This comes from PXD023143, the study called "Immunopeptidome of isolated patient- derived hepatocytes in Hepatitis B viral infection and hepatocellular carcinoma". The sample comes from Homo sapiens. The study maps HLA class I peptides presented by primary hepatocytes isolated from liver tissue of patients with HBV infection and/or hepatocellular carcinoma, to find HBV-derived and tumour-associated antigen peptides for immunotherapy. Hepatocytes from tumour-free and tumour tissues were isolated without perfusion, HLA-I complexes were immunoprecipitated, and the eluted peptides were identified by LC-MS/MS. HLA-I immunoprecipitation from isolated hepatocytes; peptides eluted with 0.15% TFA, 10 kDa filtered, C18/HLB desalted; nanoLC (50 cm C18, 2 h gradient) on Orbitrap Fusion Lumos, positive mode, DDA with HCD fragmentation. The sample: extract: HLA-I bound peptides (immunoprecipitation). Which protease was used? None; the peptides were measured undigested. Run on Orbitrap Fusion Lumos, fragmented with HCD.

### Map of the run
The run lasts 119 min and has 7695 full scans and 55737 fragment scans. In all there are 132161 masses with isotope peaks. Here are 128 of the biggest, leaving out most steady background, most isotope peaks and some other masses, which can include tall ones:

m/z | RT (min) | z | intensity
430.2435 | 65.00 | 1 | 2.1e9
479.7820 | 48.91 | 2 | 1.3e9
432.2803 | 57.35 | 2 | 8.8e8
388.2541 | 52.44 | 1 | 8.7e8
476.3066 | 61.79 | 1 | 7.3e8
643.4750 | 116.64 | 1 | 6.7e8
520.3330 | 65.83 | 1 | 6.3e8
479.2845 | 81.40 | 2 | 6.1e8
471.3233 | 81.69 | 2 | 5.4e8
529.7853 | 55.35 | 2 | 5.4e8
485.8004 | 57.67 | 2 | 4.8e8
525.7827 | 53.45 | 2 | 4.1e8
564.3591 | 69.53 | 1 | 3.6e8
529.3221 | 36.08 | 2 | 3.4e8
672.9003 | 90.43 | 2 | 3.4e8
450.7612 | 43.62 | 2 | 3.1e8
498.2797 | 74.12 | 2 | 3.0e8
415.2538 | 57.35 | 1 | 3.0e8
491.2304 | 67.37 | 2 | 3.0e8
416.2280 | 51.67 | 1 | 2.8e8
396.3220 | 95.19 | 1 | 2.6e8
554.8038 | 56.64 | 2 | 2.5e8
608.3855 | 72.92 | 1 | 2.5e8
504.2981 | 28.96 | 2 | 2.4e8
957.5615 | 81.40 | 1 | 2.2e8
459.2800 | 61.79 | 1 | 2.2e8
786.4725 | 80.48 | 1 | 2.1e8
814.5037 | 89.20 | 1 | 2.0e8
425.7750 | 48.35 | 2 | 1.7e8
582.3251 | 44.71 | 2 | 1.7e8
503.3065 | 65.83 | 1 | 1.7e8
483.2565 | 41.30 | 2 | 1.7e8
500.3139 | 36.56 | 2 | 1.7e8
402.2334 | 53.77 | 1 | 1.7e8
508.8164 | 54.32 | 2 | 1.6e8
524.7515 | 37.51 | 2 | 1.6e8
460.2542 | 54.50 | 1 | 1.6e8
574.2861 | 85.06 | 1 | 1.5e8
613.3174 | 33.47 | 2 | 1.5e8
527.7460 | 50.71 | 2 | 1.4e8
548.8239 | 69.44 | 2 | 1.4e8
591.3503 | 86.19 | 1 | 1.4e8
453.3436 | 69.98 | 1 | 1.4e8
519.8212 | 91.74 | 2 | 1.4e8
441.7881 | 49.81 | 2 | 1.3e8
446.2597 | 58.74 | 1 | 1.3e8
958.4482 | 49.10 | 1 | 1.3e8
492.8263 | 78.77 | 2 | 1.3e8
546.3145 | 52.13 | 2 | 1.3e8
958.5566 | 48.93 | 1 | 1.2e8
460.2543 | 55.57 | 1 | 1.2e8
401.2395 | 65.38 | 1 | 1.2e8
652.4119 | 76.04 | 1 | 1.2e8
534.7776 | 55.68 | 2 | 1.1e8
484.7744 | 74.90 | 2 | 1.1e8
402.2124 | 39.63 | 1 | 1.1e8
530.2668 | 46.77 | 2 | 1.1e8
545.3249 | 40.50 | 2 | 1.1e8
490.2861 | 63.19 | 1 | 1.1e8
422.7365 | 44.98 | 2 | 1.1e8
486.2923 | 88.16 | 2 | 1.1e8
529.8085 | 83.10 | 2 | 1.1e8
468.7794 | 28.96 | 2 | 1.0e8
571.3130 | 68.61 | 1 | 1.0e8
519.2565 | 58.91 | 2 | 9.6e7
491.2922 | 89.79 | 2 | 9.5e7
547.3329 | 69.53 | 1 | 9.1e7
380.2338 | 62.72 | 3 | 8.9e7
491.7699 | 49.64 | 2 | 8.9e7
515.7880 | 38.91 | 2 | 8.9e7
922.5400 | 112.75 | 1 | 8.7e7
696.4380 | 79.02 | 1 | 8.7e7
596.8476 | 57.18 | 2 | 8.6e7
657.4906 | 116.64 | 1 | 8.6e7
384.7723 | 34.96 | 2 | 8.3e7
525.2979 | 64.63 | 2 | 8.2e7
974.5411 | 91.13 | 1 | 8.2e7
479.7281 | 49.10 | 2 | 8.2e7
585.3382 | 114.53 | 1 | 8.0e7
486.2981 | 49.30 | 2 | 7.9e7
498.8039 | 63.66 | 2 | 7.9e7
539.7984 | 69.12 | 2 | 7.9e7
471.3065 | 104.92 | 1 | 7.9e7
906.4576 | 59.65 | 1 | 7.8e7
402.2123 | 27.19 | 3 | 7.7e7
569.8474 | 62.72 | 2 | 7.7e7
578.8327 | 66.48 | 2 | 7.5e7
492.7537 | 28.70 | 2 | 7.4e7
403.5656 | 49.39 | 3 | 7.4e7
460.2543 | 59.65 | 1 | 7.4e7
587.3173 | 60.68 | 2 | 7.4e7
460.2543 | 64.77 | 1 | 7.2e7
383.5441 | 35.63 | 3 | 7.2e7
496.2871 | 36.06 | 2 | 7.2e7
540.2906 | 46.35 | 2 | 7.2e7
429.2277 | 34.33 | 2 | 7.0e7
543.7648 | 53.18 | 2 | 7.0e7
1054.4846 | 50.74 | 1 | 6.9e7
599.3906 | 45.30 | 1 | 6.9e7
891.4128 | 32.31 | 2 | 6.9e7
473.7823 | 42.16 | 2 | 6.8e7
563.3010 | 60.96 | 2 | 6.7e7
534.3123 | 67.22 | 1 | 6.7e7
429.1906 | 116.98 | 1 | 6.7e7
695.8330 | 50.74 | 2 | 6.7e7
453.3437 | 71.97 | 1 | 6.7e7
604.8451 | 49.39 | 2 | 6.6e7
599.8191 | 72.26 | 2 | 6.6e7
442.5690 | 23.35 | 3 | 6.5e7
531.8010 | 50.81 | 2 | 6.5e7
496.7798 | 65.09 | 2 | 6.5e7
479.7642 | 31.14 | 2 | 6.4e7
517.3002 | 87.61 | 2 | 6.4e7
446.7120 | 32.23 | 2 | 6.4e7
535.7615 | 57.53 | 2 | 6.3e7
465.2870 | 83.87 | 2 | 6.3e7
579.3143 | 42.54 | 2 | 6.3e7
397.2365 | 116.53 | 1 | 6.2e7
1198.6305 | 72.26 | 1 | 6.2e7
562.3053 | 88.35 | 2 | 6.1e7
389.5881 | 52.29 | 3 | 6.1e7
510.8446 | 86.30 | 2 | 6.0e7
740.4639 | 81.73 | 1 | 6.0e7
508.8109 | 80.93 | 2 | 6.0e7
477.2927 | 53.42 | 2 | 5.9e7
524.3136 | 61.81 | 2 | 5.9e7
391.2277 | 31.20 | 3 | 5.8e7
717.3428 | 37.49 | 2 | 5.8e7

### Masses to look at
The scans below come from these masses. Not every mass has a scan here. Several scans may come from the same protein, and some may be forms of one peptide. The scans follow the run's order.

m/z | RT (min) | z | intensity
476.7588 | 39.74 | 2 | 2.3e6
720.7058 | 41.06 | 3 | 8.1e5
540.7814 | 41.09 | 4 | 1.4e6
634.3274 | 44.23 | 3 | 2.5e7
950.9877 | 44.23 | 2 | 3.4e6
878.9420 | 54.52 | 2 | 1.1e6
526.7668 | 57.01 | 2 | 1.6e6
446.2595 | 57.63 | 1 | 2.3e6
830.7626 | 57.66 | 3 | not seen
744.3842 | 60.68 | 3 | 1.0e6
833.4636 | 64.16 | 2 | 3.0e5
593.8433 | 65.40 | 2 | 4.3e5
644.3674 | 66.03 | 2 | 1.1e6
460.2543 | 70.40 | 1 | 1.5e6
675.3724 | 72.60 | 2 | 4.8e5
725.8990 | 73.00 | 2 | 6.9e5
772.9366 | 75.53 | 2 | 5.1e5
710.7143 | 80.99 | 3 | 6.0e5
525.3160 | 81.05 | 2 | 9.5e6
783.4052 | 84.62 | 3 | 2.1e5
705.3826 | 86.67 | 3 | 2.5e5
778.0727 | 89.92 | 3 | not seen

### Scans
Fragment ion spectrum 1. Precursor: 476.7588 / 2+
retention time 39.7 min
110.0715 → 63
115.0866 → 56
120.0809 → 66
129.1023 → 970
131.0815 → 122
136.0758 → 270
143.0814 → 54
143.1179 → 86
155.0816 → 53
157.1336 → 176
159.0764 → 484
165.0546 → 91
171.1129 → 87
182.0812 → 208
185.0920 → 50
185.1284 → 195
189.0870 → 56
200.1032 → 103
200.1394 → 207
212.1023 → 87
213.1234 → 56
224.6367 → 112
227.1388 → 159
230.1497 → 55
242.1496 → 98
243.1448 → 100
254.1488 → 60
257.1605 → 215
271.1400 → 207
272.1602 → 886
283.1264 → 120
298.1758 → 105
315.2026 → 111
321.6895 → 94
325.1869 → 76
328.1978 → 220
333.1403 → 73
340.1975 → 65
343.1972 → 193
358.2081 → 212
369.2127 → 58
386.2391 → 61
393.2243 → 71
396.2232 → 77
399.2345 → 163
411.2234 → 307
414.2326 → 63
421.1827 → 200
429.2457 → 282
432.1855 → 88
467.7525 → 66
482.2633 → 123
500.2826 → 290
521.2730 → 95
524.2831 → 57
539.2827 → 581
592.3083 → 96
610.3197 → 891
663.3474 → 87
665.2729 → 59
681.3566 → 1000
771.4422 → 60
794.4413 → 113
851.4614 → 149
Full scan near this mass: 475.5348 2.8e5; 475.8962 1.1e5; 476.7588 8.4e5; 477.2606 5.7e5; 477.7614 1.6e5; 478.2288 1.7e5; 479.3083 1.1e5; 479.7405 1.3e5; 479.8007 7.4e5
Possible identities:
1) TGLAAGAKTY - 0.99
Protein: Carbamoyl-phosphate synthase [ammonia], mitochondrial (CPS1, P31327)
Peaks accounted for:
182.0812	y1 +Y
283.1264	y2 +T
411.2234	y3 +K
482.2633	y4 +A
539.2827	y5 +G
610.3197	y6 +A
681.3566	y7 +A
794.4413	y8 +L
851.4614	y9 +G
159.0764	b2 +TG
272.1602	b3 +L
343.1972	b4 +A
414.2326	b5 +A
771.4422	b9
521.2730	y5-H2O
592.3083	y6-H2O
663.3474	y7-H2O
254.1488	b3-H2O
325.1869	b4-H2O
396.2232	b5-H2O
524.2831	b7-H2O
131.0815	a2
315.2026	a4
386.2391	a5
467.7525	precursor-H2O^2+
115.0866	int AA-CO
143.0814	int AA
143.1179	int GL-CO
157.1336	int LA-CO
171.1129	int GL
185.1284	int LA
200.1032	int AAG
200.1394	int AK
230.1497	int KT
242.1496	int GLA
257.1605	int GAK
271.1400	int AAGA
328.1978	int AGAK
358.2081	int GAKT
136.0758	Imm-Y

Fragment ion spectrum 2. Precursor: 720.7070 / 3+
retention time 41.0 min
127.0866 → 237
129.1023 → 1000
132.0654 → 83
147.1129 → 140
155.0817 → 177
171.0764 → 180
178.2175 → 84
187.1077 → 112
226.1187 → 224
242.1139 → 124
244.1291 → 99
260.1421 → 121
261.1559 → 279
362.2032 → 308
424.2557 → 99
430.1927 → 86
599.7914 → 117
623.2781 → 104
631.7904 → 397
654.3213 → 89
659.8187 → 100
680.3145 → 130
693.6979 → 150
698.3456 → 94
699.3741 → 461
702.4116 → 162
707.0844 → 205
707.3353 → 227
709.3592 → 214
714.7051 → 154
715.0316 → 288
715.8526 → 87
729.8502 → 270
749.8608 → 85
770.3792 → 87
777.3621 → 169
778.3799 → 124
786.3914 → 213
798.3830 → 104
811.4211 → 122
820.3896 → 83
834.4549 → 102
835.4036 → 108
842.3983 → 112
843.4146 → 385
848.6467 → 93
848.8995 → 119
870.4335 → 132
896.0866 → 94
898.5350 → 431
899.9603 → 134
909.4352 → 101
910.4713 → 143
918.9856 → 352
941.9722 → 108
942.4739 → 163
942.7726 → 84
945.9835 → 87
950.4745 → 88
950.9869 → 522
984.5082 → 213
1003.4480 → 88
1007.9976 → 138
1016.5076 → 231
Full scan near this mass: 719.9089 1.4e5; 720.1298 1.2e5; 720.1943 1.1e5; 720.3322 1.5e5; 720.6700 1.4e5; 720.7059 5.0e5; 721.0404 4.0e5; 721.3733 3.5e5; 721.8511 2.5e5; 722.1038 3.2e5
Possible identities:
1) KMSM[+15.9949]ANRGQNQPVLNITNK - 0.99
Protein: Carbamoyl-phosphate synthase [ammonia], mitochondrial (CPS1, P31327)
Peaks accounted for:
147.1129	y1 +K
261.1559	y2 +N
362.2032	y3 +T
702.4116	y6 +LNI
898.5350	y8 +PV
950.9869	y17^2+
1016.5076	y18^2+ +M
260.1421	b2 +KM
631.7904	b11^2+
680.3145	b12^2+ +P
729.8502	b13^2+ +V
786.3914	b14^2+ +L
843.4146	b15^2+ +N
899.9603	b16^2+ +I
950.4745	b17^2+ +T
129.1023	y1-H2O
244.1291	y2-NH3
918.9856	y17-CH4SO^2+
942.4739	y17-NH3^2+
984.5082	y18-CH4SO^2+
1007.9976	y18-NH3^2+
1003.4480	b9-NH3
623.2781	b11-NH3^2+
941.9722	b17-NH3^2+
699.3741	precursor-CH4SO^3+
714.7051	precursor-H2O^3+
715.0316	precursor-NH3^3+
226.1187	int QP
424.2557	int PVLN

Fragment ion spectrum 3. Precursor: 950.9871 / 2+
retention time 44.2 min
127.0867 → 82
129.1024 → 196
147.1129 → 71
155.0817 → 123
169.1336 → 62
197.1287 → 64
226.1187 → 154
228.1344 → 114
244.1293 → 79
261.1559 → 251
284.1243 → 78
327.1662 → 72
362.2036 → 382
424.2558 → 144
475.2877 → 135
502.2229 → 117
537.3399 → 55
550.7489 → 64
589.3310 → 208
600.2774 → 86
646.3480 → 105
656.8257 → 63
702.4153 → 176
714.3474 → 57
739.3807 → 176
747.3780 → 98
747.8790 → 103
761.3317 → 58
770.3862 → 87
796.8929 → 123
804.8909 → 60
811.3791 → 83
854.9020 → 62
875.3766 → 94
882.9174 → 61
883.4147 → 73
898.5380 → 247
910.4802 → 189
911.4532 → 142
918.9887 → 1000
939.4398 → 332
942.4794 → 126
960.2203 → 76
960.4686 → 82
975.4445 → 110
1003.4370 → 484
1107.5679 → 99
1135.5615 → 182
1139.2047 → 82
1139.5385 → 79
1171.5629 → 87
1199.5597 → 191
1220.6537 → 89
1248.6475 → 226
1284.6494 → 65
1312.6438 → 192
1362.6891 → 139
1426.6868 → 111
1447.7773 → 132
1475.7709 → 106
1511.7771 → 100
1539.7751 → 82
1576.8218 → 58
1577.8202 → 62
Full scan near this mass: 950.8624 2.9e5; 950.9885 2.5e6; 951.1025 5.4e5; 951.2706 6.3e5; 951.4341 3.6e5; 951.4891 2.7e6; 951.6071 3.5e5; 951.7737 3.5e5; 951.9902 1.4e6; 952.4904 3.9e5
Against scan 2, this peptide measures about 259.14 Da lighter. Shared peaks include scan 2's y1, y2, y3, y6 and y8. Shifted by that mass, divided by the ion's charge: scan 2's b11^2+ to 502.2229 (b9^2+ here), b12^2+ to 550.7489 (b10^2+ here), b13^2+ to 600.2774 (b11^2+ here), b14^2+ to 656.8257 (b12^2+ here), b16^2+ to 770.3862 (b14^2+ here).
Possible identities:
1) SM[+15.9949]ANRGQNQPVLNITNK - 0.99
Protein: Carbamoyl-phosphate synthase [ammonia], mitochondrial (CPS1, P31327)
Peaks accounted for:
147.1129	y1 +K
261.1559	y2 +N
362.2036	y3 +T
475.2877	y4 +I
589.3310	y5 +N
702.4153	y6 +L
898.5380	y8 +PV
761.3317	b7
875.3766	b8 +N
1003.4370	b9 +Q
502.2229	b9^2+
550.7489	b10^2+ +P
1199.5597	b11 +V
600.2774	b11^2+
1312.6438	b12 +L
656.8257	b12^2+
1426.6868	b13 +N
1539.7751	b14 +I
770.3862	b14^2+
129.1024	y1-H2O
244.1293	y2-NH3
811.3791	b8-CH4SO
939.4398	b9-CH4SO
1135.5615	b11-CH4SO
1248.6475	b12-CH4SO
1362.6891	b13-CH4SO
1475.7709	b14-CH4SO
1576.8218	b15-CH4SO
975.4445	a9
1171.5629	a11
1284.6494	a12
1511.7771	a14
918.9887	precursor-CH4SO^2+
942.4794	precursor-NH3^2+
424.2558	int PVLN
537.3399	int PVLNI
1577.8202	b15-CH4SO isotope

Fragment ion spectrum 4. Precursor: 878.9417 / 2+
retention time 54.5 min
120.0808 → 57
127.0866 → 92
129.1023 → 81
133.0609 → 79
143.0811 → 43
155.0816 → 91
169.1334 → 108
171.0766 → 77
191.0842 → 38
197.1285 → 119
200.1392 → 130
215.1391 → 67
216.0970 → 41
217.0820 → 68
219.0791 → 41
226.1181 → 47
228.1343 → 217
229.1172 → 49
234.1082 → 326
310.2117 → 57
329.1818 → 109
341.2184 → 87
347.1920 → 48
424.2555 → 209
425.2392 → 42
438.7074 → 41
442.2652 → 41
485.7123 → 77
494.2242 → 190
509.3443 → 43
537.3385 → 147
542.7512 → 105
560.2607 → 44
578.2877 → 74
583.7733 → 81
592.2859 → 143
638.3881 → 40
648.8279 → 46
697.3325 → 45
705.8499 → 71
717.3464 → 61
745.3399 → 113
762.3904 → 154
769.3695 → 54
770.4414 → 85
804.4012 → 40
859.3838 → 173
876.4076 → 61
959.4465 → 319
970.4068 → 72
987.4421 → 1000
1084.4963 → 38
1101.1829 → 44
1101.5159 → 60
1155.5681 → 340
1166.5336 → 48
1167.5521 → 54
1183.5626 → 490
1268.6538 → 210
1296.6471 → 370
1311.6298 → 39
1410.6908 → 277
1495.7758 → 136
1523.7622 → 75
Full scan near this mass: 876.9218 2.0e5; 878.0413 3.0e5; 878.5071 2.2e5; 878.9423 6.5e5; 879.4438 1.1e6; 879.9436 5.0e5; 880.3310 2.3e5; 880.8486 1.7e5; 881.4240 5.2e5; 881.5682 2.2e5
Possible identities:
1) SMANRGQNQPVLNITN - 0.99
Protein: Carbamoyl-phosphate synthase [ammonia], mitochondrial (CPS1, P31327)
Peaks accounted for:
133.0609	y1 +N
234.1082	y2 +T
347.1920	y3 +I
770.4414	y7
219.0791	b2 +SM
560.2607	b5 +ANR
745.3399	b7 +GQ
859.3838	b8 +N
987.4421	b9 +Q
494.2242	b9^2+
1084.4963	b10 +P
542.7512	b10^2+
1183.5626	b11 +V
592.2859	b11^2+
1296.6471	b12 +L
648.8279	b12^2+
1410.6908	b13 +N
705.8499	b13^2+
1523.7622	b14 +I
762.3904	b14^2+
216.0970	y2-H2O
217.0820	y2-NH3
329.1818	y3-H2O
970.4068	b9-NH3
485.7123	b9-NH3^2+
1166.5336	b11-NH3
583.7733	b11-NH3^2+
697.3325	b13-NH3^2+
804.4012	b15-NH3^2+
191.0842	a2
717.3464	a7
959.4465	a9
1155.5681	a11
1268.6538	a12
1495.7758	a14
169.1334	int PV-CO
197.1285	int PV
200.1392	int LN-CO
215.1391	int IT
226.1181	int QP
228.1343	int LN
310.2117	int PVL
341.2184	int LNI
424.2555	int PVLN
442.2652	int LNIT
537.3385	int PVLNI
638.3881	int PVLNIT

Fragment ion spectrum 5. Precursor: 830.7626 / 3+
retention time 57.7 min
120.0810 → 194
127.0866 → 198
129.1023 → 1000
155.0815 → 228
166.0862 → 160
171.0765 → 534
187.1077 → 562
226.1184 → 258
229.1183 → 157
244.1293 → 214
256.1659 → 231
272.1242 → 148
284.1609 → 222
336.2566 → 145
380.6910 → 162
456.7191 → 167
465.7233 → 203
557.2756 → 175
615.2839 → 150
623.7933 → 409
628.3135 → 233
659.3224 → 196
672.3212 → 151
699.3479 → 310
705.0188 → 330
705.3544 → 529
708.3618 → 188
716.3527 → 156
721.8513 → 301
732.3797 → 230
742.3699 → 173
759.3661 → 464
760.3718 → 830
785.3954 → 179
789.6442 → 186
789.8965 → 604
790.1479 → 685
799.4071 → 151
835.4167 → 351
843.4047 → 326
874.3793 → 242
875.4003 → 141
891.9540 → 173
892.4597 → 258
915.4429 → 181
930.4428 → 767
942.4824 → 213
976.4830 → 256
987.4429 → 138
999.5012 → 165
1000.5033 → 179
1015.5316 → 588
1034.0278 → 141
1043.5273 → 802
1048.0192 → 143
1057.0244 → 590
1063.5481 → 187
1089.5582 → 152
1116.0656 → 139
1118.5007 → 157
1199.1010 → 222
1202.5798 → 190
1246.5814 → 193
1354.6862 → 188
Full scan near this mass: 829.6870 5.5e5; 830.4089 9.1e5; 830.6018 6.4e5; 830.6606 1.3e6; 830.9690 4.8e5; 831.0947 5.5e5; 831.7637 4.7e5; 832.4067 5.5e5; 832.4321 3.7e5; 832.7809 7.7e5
Possible identities:
1) KMSMANRGQNQPVLNITNKQAF - 0.99
Protein: Carbamoyl-phosphate synthase [ammonia], mitochondrial (CPS1, P31327)
Peaks accounted for:
166.0862	y1 +F
708.3618	y6
1116.0656	y20^2+
1118.5007	b10
1246.5814	b11 +Q
623.7933	b11^2+
672.3212	b12^2+ +P
721.8513	b13^2+ +V
835.4167	b15^2+ +LN
891.9540	b16^2+ +I
942.4824	b17^2+ +T
999.5012	b18^2+ +N
1063.5481	b19^2+ +K
799.4071	y14-NH3^2+
987.4429	b9-NH3
615.2839	b11-NH3^2+
120.0810	Imm-F
892.4597	b16^2+ isotope

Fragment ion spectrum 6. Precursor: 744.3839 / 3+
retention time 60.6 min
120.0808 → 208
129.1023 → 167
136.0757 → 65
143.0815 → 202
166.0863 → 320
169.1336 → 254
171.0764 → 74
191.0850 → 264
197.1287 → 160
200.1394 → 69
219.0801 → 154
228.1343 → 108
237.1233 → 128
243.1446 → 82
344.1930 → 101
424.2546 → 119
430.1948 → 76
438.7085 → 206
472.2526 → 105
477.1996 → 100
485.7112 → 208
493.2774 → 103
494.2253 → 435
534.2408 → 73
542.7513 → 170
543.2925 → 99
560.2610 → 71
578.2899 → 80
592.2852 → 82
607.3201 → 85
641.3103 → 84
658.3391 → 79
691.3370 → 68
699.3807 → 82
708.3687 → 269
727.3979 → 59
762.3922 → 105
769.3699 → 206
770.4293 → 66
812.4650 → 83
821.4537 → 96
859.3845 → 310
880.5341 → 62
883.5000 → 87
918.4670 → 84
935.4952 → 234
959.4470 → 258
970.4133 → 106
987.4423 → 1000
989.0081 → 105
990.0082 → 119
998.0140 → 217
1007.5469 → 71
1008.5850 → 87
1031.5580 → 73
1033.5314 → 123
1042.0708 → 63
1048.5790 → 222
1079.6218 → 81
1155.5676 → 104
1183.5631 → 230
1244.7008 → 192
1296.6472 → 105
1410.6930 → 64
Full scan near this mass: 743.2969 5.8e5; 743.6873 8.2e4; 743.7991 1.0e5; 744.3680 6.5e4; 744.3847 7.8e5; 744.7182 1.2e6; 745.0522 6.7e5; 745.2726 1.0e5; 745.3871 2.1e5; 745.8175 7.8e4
Against scan 5, the neutral mass is about 259.14 Da lighter. Recurring here: that scan's y1 and y6. Shifted by that mass, divided by the ion's charge: scan 5's b10 to 859.3845 (b8 here), b11 to 987.4423 (b9 here), b11^2+ to 494.2253 (b9^2+ here), b12^2+ to 542.7513 (b10^2+ here), b13^2+ to 592.2852 (b11^2+ here).
Possible identities:
1) SMANRGQNQPVLNITNKQAF - 0.99
Protein: Carbamoyl-phosphate synthase [ammonia], mitochondrial (CPS1, P31327)
Peaks accounted for:
166.0863	y1 +F
237.1233	y2 +A
493.2774	y4 +KQ
607.3201	y5 +N
708.3687	y6 +T
821.4537	y7 +I
935.4952	y8 +N
1048.5790	y9 +L
1244.7008	y11 +PV
219.0801	b2 +SM
560.2610	b5 +ANR
859.3845	b8 +GQN
430.1948	b8^2+
987.4423	b9 +Q
494.2253	b9^2+
542.7513	b10^2+ +P
1183.5631	b11 +V
592.2852	b11^2+
1296.6472	b12 +L
1410.6930	b13 +N
762.3922	b14^2+ +I
998.0140	b18^2+
1033.5314	b19^2+ +A
691.3370	y6-NH3
918.4670	y8-NH3
1031.5580	y9-NH3
970.4133	b9-NH3
485.7112	b9-NH3^2+
534.2408	b10-NH3^2+
989.0081	b18-H2O^2+
191.0850	a2
959.4470	a9
1155.5676	a11
169.1336	int PV-CO
197.1287	int PV
200.1394	int LN-CO
228.1343	int LN
243.1446	int NK
344.1930	int TNK
424.2546	int PVLN
472.2526	int TNKQ
120.0808	Imm-F

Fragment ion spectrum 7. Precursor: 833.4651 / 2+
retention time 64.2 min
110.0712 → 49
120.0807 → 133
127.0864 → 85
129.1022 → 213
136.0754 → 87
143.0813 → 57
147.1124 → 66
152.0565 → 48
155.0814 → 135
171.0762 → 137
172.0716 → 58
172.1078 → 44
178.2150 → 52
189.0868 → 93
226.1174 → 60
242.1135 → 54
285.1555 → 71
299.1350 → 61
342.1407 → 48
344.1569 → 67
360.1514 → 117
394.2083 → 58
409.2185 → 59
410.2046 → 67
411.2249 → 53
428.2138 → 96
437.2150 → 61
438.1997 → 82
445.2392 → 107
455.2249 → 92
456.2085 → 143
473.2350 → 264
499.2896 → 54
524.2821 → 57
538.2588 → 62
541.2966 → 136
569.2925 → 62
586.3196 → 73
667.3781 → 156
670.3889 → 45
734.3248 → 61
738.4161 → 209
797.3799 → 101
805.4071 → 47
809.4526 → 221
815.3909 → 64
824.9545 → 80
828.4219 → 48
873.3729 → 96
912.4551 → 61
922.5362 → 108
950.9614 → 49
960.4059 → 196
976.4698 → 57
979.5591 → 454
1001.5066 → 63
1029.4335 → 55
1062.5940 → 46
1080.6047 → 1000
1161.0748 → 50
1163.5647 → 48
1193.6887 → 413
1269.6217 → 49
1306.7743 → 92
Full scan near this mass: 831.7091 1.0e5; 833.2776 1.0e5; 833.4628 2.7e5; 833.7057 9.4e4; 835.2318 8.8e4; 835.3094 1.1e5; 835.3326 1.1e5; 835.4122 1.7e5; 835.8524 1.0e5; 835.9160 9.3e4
Possible identities:
1) STGNLITGLAAGAKTYK - 0.99
Protein: Carbamoyl-phosphate synthase [ammonia], mitochondrial (CPS1, P31327)
Peaks accounted for:
147.1124	y1 +K
411.2249	y3 +TY
667.3781	y6 +GAK
738.4161	y7 +A
809.4526	y8 +A
922.5362	y9 +L
979.5591	y10 +G
1080.6047	y11 +T
1193.6887	y12 +I
1306.7743	y13 +L
189.0868	b2 +ST
360.1514	b4 +GN
473.2350	b5 +L
586.3196	b6 +I
129.1022	y1-H2O
1062.5940	y11-H2O
171.0762	b2-H2O
342.1407	b4-H2O
455.2249	b5-H2O
456.2085	b5-NH3
569.2925	b6-NH3
445.2392	a5
824.9545	precursor-NH3^2+
143.0813	int AA
172.0716	int GN
285.1555	int GNL
136.0754	Imm-Y

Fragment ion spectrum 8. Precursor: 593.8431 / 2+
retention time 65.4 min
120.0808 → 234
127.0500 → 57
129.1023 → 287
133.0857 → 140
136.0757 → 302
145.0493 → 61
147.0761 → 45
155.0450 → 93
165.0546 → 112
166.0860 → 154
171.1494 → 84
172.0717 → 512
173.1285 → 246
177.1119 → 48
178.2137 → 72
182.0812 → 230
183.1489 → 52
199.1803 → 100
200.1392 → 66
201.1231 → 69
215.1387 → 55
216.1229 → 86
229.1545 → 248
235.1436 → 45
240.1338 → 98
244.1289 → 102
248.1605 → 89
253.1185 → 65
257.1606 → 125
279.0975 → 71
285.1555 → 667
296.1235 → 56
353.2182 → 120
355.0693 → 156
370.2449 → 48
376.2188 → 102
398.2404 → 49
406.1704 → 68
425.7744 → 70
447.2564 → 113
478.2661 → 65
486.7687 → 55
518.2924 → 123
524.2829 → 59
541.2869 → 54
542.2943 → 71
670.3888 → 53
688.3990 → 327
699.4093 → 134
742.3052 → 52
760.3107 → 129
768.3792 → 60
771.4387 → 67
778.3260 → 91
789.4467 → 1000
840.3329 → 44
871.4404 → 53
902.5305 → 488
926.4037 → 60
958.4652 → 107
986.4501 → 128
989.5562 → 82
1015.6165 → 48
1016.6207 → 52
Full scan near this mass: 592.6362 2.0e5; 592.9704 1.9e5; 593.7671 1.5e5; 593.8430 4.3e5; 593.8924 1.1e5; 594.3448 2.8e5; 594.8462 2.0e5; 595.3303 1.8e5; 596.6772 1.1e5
Possible identities:
1) GNLITGLAAGAKT - 0.99
Protein: Carbamoyl-phosphate synthase [ammonia], mitochondrial (CPS1, P31327)
Peaks accounted for:
248.1605	y2 +KT
376.2188	y4 +GA
447.2564	y5 +A
518.2924	y6 +A
688.3990	y8 +GL
789.4467	y9 +T
902.5305	y10 +I
1015.6165	y11 +L
172.0717	b2 +GN
285.1555	b3 +L
398.2404	b4 +I
670.3888	y8-H2O
771.4387	y9-H2O
155.0450	b2-NH3
257.1606	a3
370.2449	a4
200.1392	int AK
215.1387	int IT
1016.6207	y11 isotope

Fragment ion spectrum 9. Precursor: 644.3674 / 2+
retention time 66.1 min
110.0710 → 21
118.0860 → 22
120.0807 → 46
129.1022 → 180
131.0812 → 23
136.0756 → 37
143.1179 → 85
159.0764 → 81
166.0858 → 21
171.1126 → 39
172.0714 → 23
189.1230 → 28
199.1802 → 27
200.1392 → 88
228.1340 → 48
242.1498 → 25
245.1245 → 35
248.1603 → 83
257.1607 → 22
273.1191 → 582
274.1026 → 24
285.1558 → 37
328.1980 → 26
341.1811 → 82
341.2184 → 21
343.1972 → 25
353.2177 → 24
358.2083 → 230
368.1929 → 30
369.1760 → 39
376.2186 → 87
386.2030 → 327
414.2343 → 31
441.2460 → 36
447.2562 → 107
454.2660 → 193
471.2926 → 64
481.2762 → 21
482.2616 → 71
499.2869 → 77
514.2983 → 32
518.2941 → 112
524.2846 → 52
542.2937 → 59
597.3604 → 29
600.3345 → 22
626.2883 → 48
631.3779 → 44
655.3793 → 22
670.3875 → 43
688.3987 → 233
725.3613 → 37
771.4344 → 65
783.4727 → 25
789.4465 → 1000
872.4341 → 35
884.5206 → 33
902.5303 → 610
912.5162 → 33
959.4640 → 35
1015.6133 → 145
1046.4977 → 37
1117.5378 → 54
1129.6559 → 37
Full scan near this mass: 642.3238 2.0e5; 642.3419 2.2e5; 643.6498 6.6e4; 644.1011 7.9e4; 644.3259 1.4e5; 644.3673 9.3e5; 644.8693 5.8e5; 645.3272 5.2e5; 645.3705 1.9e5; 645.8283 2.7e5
Against scan 8, the neutral mass is about 101.05 Da heavier. Shared peaks include that scan's y2, y4, y5, y6, y8, y9, y10 and y11. Moved by the same mass: that scan's b2 to 273.1191 (b3 here), b3 to 386.2030 (b4 here), b4 to 499.2869 (b5 here).
Possible identities:
1) TGNLITGLAAGAKT - 0.99
Protein: Carbamoyl-phosphate synthase [ammonia], mitochondrial (CPS1, P31327)
Peaks accounted for:
248.1603	y2 +KT
376.2186	y4 +GA
447.2562	y5 +A
518.2941	y6 +A
631.3779	y7 +L
688.3987	y8 +G
789.4465	y9 +T
902.5303	y10 +I
1015.6133	y11 +L
1129.6559	y12 +N
159.0764	b2 +TG
273.1191	b3 +N
386.2030	b4 +L
499.2869	b5 +I
600.3345	b6 +T
912.5162	b10
358.2083	y4-H2O
670.3875	y8-H2O
771.4344	y9-H2O
884.5206	y10-H2O
368.1929	b4-H2O
369.1760	b4-NH3
481.2762	b5-H2O
482.2616	b5-NH3
131.0812	a2
245.1245	a3
471.2926	a5
143.1179	int GL-CO
171.1126	int GL
172.0714	int GN
200.1392	int AK
228.1340	int NL
242.1498	int GLA
257.1607	int GAK
285.1558	int GNL
328.1980	int AGAK
341.2184	int NLI
343.1972	int TGLA

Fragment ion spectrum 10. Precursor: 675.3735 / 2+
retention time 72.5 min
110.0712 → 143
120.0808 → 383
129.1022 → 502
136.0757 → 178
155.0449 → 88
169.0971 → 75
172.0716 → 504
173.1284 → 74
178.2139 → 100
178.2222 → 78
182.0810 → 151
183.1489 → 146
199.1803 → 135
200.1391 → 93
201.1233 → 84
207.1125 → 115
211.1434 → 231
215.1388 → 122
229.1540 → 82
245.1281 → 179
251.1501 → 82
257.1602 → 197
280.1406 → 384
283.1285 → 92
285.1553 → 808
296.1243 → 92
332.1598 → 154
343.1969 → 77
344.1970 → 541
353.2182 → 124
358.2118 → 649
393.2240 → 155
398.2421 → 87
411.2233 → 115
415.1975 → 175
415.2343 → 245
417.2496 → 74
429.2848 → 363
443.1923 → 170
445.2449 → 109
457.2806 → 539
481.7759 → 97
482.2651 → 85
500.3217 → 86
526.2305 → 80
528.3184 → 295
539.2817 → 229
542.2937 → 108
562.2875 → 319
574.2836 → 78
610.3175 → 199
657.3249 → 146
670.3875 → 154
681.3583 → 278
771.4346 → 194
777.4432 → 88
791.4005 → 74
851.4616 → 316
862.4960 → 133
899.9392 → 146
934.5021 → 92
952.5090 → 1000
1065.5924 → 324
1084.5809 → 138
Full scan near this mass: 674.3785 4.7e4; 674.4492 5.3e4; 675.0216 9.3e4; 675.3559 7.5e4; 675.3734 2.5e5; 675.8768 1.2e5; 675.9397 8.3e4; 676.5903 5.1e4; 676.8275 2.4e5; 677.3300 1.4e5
Relative to scan 8, this peptide measures about 163.06 Da heavier. Shared peaks include scan 8's b2, b3 and b4. Shifted by that mass: scan 8's y2 to 411.2233 (y3 here), y4 to 539.2817 (y5 here), y5 to 610.3175 (y6 here), y6 to 681.3583 (y7 here), y8 to 851.4616 (y9 here).
Possible identities:
1) GNLITGLAAGAKTY - 0.99
Protein: Carbamoyl-phosphate synthase [ammonia], mitochondrial (CPS1, P31327)
Peaks accounted for:
182.0810	y1 +Y
283.1285	y2 +T
411.2233	y3 +K
482.2651	y4 +A
539.2817	y5 +G
610.3175	y6 +A
681.3583	y7 +A
851.4616	y9 +GL
952.5090	y10 +T
1065.5924	y11 +I
172.0716	b2 +GN
285.1553	b3 +L
398.2421	b4 +I
934.5021	y10-H2O
155.0449	b2-NH3
257.1602	a3
343.1969	int TGLA
136.0757	Imm-Y

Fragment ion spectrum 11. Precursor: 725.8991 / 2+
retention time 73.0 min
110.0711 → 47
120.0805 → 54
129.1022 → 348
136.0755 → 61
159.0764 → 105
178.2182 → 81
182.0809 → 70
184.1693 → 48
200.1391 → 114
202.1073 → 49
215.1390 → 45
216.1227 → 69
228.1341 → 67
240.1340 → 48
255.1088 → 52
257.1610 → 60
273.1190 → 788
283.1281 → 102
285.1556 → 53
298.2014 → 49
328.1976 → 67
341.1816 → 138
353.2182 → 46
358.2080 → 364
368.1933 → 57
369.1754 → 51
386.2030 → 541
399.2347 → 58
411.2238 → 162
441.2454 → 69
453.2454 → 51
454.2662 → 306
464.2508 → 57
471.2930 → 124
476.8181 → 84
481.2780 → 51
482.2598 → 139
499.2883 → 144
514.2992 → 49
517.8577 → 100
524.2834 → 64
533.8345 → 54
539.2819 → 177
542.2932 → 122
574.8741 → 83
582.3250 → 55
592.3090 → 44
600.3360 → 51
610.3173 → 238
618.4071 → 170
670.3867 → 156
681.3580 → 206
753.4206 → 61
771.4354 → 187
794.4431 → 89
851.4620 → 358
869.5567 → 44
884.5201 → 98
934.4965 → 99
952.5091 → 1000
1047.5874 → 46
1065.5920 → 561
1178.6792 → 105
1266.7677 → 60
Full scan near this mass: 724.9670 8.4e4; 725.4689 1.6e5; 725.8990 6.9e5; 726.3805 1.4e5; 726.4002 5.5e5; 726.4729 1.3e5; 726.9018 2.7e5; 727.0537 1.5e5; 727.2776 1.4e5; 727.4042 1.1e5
Relative to scan 10, the neutral mass is about 101.05 Da heavier. The peaks in common include scan 10's y3, y4, y5, y6, y7, y9, y10 and y11. Moved by the same mass: that scan's b2 to 273.1190 (b3 here), b3 to 386.2030 (b4 here), b4 to 499.2883 (b5 here).
Possible identities:
1) TGNLITGLAAGAKTY - 0.99
Protein: Carbamoyl-phosphate synthase [ammonia], mitochondrial (CPS1, P31327)
Peaks accounted for:
182.0809	y1 +Y
283.1281	y2 +T
411.2238	y3 +K
482.2598	y4 +A
539.2819	y5 +G
610.3173	y6 +A
681.3580	y7 +A
341.1816	y7^2+
794.4431	y8 +L
851.4620	y9 +G
952.5091	y10 +T
1065.5920	y11 +I
1178.6792	y12 +L
159.0764	b2 +TG
273.1190	b3 +N
386.2030	b4 +L
499.2883	b5 +I
600.3360	b6 +T
464.2508	y4-H2O
592.3090	y6-H2O
934.4965	y10-H2O
1047.5874	y11-H2O
255.1088	b3-H2O
368.1933	b4-H2O
369.1754	b4-NH3
481.2780	b5-H2O
582.3250	b6-H2O
753.4206	b8-NH3
358.2080	a4
471.2930	a5
200.1391	int AK
215.1390	int IT
228.1341	int NL
257.1610	int GAK
285.1556	int GNL
328.1976	int AGAK
136.0755	Imm-Y

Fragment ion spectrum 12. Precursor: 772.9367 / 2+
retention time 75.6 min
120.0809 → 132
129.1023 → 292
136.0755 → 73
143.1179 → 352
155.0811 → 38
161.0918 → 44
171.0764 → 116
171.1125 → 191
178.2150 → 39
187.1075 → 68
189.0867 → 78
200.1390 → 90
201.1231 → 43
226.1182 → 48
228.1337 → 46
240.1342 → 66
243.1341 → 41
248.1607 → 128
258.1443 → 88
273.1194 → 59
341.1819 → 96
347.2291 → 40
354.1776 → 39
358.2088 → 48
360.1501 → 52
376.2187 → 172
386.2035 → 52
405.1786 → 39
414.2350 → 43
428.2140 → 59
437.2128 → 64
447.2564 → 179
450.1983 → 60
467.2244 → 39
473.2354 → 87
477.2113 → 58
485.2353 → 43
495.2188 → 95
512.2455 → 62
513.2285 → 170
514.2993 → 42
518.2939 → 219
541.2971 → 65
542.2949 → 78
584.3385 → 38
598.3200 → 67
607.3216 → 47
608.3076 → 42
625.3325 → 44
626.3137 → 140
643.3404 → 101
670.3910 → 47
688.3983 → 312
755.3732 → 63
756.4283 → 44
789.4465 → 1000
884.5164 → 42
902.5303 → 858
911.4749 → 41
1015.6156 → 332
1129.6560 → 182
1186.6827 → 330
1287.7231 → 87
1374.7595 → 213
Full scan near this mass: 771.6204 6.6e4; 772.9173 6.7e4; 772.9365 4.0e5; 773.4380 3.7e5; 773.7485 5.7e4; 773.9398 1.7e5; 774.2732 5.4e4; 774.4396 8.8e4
Against scan 9, the neutral mass is about 257.14 Da heavier. Shared peaks include that scan's y4, y5, y6, y8, y9, y10, y11 and y12. Shifted by that mass: that scan's b4 to 643.3404 (b7 here), b5 to 756.4283 (b8 here).
Possible identities:
1) GISTGNLITGLAAGAKT - 0.99
Protein: Carbamoyl-phosphate synthase [ammonia], mitochondrial (CPS1, P31327)
Peaks accounted for:
248.1607	y2 +KT
376.2187	y4 +GA
447.2564	y5 +A
518.2939	y6 +A
688.3983	y8 +GL
789.4465	y9 +T
902.5303	y10 +I
1015.6156	y11 +L
1129.6560	y12 +N
1186.6827	y13 +G
1287.7231	y14 +T
1374.7595	y15 +S
171.1125	b2 +GI
258.1443	b3 +S
643.3404	b7
756.4283	b8 +I
358.2088	y4-H2O
670.3910	y8-H2O
884.5164	y10-H2O
240.1342	b3-H2O
341.1819	b4-H2O
512.2455	b6-H2O
513.2285	b6-NH3
625.3325	b7-H2O
626.3137	b7-NH3
143.1179	a2
161.0918	int ST-CO
171.0764	int ST-H2O
189.0867	int ST
200.1390	int AK
201.1231	int IS
228.1337	int NL
273.1194	int TGN
360.1501	int STGN
386.2035	int TGNL

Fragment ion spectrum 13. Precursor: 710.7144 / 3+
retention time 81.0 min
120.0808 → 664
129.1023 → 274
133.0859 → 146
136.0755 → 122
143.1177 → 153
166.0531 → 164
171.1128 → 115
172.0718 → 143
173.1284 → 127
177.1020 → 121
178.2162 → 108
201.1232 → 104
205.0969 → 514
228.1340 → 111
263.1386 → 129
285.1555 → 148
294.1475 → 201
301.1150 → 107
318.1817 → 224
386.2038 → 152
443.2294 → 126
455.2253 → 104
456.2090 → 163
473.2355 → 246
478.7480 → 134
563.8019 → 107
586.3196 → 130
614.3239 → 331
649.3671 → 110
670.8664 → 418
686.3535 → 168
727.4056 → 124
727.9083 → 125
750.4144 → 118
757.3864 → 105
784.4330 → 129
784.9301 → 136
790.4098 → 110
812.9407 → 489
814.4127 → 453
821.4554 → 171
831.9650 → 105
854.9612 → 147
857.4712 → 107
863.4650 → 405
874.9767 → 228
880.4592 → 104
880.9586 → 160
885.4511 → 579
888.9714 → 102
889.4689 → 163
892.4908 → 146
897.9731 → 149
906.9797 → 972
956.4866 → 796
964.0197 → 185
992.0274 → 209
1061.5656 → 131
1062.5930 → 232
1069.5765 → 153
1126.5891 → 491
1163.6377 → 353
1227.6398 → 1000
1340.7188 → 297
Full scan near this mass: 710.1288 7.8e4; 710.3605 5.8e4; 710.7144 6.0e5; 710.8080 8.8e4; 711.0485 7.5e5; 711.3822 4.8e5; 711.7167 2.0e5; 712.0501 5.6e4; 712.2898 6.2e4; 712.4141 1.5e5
Possible identities:
1) FGISTGNLITGLAAGAKTYKM[+15.9949] - 0.99
Protein: Carbamoyl-phosphate synthase [ammonia], mitochondrial (CPS1, P31327)
Peaks accounted for:
166.0531	y1 +M[+15.9949]
294.1475	y2 +K
686.3535	y5 +KTY
757.3864	y6 +A
814.4127	y7 +G
885.4511	y8 +A
443.2294	y8^2+
956.4866	y9 +A
478.7480	y9^2+
1069.5765	y10 +L
1126.5891	y11 +G
563.8019	y11^2+
1227.6398	y12 +T
614.3239	y12^2+
1340.7188	y13 +I
670.8664	y13^2+
727.4056	y14^2+ +L
784.4330	y15^2+ +N
812.9407	y16^2+ +G
863.4650	y17^2+ +T
906.9797	y18^2+ +S
992.0274	y20^2+ +GI
205.0969	b2 +FG
318.1817	b3 +I
790.4098	b8
1061.5656	b11 +ITG
750.4144	y7-CH4SO
821.4554	y8-CH4SO
892.4908	y9-CH4SO
1062.5930	y11-CH4SO
1163.6377	y12-CH4SO
874.9767	y18-CH4SO^2+
897.9731	y18-H2O^2+
177.1020	a2
143.1177	int GI-CO
171.1128	int GI
172.0718	int GN
173.1284	int IS-CO
201.1232	int IS
228.1340	int NL
285.1555	int GNL
386.2038	int TGNL
120.0808	Imm-F
136.0755	Imm-Y
727.9083	y14^2+ isotope
784.9301	y15^2+ isotope

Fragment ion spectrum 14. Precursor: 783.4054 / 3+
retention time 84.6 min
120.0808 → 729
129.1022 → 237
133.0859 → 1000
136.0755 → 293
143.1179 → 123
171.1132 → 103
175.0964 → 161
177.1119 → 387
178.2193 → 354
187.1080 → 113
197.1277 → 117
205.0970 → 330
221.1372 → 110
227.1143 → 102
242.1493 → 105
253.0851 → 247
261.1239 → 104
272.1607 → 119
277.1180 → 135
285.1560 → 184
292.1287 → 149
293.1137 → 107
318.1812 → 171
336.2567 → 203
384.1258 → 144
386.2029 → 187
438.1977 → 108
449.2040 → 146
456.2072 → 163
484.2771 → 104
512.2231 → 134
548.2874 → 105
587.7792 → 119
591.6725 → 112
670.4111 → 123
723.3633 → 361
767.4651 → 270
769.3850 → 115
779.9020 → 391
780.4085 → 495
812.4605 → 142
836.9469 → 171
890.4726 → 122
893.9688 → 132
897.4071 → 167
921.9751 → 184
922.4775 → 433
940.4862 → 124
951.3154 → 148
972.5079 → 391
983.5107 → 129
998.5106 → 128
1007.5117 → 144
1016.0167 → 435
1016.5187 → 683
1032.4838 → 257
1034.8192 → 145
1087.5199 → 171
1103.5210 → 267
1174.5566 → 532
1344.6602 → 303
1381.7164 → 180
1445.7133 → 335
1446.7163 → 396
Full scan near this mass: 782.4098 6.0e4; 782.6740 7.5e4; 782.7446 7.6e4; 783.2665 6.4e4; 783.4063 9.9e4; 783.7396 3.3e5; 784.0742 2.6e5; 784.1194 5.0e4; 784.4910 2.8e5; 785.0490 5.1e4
Compared with scan 13, this peptide measures about 218.07 Da heavier. The peaks in common include scan 13's b2 and b3. Shifted by that mass: that scan's y1 to 384.1258 (y3 here), y2 to 512.2231 (y4 here), y7 to 1032.4838 (y9 here), y8 to 1103.5210 (y10 here), y9 to 1174.5566 (y11 here).
Possible identities:
1) FGISTGNLITGLAAGAKTYKMSM[+15.9949] - 0.75
2) FGISTGNLITGLAAGAKTYKM[+15.9949]SM - 0.25
Same sequence; the site is what is uncertain.
Protein: Carbamoyl-phosphate synthase [ammonia], mitochondrial (CPS1, P31327)
Peaks accounted for under the best match:
253.0851	y2 +SM[+15.9949]
384.1258	y3 +M
512.2231	y4 +K
1032.4838	y9
1103.5210	y10 +A
1174.5566	y11 +A
587.7792	y11^2+
1344.6602	y13 +GL
1445.7133	y14 +T
723.3633	y14^2+
779.9020	y15^2+ +I
921.9751	y18^2+ +GNL
972.5079	y19^2+ +T
1016.0167	y20^2+ +S
205.0970	b2 +FG
318.1812	b3 +I
1381.7164	y14-CH4SO
1007.5117	y20-NH3^2+
242.1493	int GLA
272.1607	int ITG
285.1560	int GNL
386.2029	int TGNL
120.0808	Imm-F
136.0755	Imm-Y
780.4085	y15^2+ isotope
1016.5187	y20^2+ isotope
1446.7163	y14 isotope

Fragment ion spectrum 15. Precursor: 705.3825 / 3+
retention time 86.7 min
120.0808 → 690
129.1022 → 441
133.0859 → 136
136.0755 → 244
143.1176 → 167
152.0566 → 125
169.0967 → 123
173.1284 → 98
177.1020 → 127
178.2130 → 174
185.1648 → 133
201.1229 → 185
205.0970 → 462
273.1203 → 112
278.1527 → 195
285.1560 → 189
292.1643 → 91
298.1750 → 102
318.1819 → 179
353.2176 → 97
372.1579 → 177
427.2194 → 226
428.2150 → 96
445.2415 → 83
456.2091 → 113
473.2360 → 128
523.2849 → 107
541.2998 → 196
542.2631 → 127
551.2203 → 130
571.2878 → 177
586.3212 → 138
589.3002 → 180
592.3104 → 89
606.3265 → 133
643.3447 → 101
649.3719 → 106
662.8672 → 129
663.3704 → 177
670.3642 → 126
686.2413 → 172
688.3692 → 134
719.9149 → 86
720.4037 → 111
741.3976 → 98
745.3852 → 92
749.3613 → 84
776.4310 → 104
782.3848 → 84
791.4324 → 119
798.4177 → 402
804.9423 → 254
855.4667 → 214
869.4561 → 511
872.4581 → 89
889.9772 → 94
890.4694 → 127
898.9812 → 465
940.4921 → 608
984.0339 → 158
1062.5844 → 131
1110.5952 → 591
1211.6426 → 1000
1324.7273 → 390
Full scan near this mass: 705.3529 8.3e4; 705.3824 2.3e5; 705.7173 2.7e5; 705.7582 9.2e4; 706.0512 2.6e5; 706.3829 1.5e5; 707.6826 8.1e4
Compared with scan 13, this peptide measures about 16.00 Da lighter. Shared peaks include that scan's b2 and b3. Moved by the same mass: scan 13's y2 to 278.1527, y5 to 670.3642, y6 to 741.3976, y7 to 798.4177, y8 to 869.4561.
Possible identities:
1) FGISTGNLITGLAAGAKTYKM - 0.99
Protein: Carbamoyl-phosphate synthase [ammonia], mitochondrial (CPS1, P31327)
Peaks accounted for:
278.1527	y2 +KM
542.2631	y4 +TY
670.3642	y5 +K
741.3976	y6 +A
798.4177	y7 +G
869.4561	y8 +A
940.4921	y9 +A
1110.5952	y11 +GL
1211.6426	y12 +T
606.3265	y12^2+
1324.7273	y13 +I
662.8672	y13^2+
776.4310	y15^2+ +NL
804.9423	y16^2+ +G
855.4667	y17^2+ +T
898.9812	y18^2+ +S
984.0339	y20^2+ +GI
205.0970	b2 +FG
318.1819	b3 +I
889.9772	y18-H2O^2+
890.4694	y18-NH3^2+
177.1020	a2
173.1284	int IS-CO
201.1229	int IS
273.1203	int TGN
285.1560	int GNL
292.1643	int YK
120.0808	Imm-F
136.0755	Imm-Y
663.3704	y13^2+ isotope

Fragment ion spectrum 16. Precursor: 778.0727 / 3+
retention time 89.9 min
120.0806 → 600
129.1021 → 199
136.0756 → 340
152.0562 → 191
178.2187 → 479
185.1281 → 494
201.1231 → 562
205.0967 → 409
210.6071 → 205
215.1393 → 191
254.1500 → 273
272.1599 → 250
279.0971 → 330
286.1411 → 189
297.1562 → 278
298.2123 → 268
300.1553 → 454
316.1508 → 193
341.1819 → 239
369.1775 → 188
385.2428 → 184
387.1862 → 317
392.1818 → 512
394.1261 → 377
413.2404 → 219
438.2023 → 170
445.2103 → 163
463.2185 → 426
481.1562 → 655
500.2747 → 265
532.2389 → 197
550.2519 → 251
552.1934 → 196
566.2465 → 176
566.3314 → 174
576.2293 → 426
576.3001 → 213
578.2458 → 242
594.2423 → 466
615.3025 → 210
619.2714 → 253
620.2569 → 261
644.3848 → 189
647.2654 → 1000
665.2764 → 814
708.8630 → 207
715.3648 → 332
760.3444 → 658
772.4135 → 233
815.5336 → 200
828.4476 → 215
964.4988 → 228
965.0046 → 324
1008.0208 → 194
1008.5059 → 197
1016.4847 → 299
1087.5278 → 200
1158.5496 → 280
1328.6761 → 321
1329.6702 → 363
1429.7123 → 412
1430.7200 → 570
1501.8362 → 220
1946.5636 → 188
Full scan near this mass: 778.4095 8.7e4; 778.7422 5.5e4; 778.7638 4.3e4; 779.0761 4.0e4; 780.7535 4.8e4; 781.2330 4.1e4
Against scan 15, this peptide measures about 218.07 Da heavier. Recurring here: scan 15's b2. Moved by the same mass: that scan's y4 to 760.3444 (y6 here), y7 to 1016.4847 (y9 here), y8 to 1087.5278 (y10 here), y9 to 1158.5496 (y11 here), y11 to 1328.6761 (y13 here).
Possible identities:
1) FGISTGNLITGLAAGAKTYKMSM - 0.90
Protein: Carbamoyl-phosphate synthase [ammonia], mitochondrial (CPS1, P31327)
Peaks accounted for:
760.3444	y6
1016.4847	y9 +GAK
1087.5278	y10 +A
1158.5496	y11 +A
1328.6761	y13 +GL
1429.7123	y14 +T
715.3648	y14^2+
828.4476	y16^2+ +LI
964.4988	y19^2+ +TGN
1008.0208	y20^2+ +S
205.0967	b2 +FG
772.4135	b8-H2O
254.1500	int ITG-H2O
272.1599	int ITG
385.2428	int LITG
120.0806	Imm-F
136.0756	Imm-Y
965.0046	y19^2+ isotope
1329.6702	y13 isotope
1430.7200	y14 isotope

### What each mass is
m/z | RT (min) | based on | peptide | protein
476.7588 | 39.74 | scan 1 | TGLAAGAKTY | CPS1
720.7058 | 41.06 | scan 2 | KMSM[+15.9949]ANRGQNQPVLNITNK | CPS1
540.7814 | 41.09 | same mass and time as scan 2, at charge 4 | KMSM[+15.9949]ANRGQNQPVLNITNK | CPS1
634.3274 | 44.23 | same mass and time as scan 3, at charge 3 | SM[+15.9949]ANRGQNQPVLNITNK | CPS1
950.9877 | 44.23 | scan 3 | SM[+15.9949]ANRGQNQPVLNITNK | CPS1
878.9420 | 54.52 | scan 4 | SMANRGQNQPVLNITN | CPS1
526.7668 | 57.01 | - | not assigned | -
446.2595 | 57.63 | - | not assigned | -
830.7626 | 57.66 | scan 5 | KMSMANRGQNQPVLNITNKQAF | CPS1
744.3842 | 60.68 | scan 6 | SMANRGQNQPVLNITNKQAF | CPS1
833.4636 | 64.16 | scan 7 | STGNLITGLAAGAKTYK | CPS1
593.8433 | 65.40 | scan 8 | GNLITGLAAGAKT | CPS1
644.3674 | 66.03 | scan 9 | TGNLITGLAAGAKT | CPS1
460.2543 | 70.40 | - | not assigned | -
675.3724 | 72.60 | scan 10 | GNLITGLAAGAKTY | CPS1
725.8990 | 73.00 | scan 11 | TGNLITGLAAGAKTY | CPS1
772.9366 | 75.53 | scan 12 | GISTGNLITGLAAGAKT | CPS1
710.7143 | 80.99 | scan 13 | FGISTGNLITGLAAGAKTYKM[+15.9949] | CPS1
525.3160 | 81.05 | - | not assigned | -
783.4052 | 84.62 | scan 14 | FGISTGNLITGLAAGAKTYKMSM[+15.9949] (site uncertain) | CPS1
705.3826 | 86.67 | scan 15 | FGISTGNLITGLAAGAKTYKM | CPS1
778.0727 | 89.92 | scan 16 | FGISTGNLITGLAAGAKTYKMSM | CPS1

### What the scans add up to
- Scans 1, 2, 3, 4, 5, 6, 7, 8, 9, 10, 11, 12, 13, 14, 15 and 16: 14 peptides of Carbamoyl-phosphate synthase [ammonia], mitochondrial (CPS1, P31327). These scans cover residues 291-331 of its 1500 residues.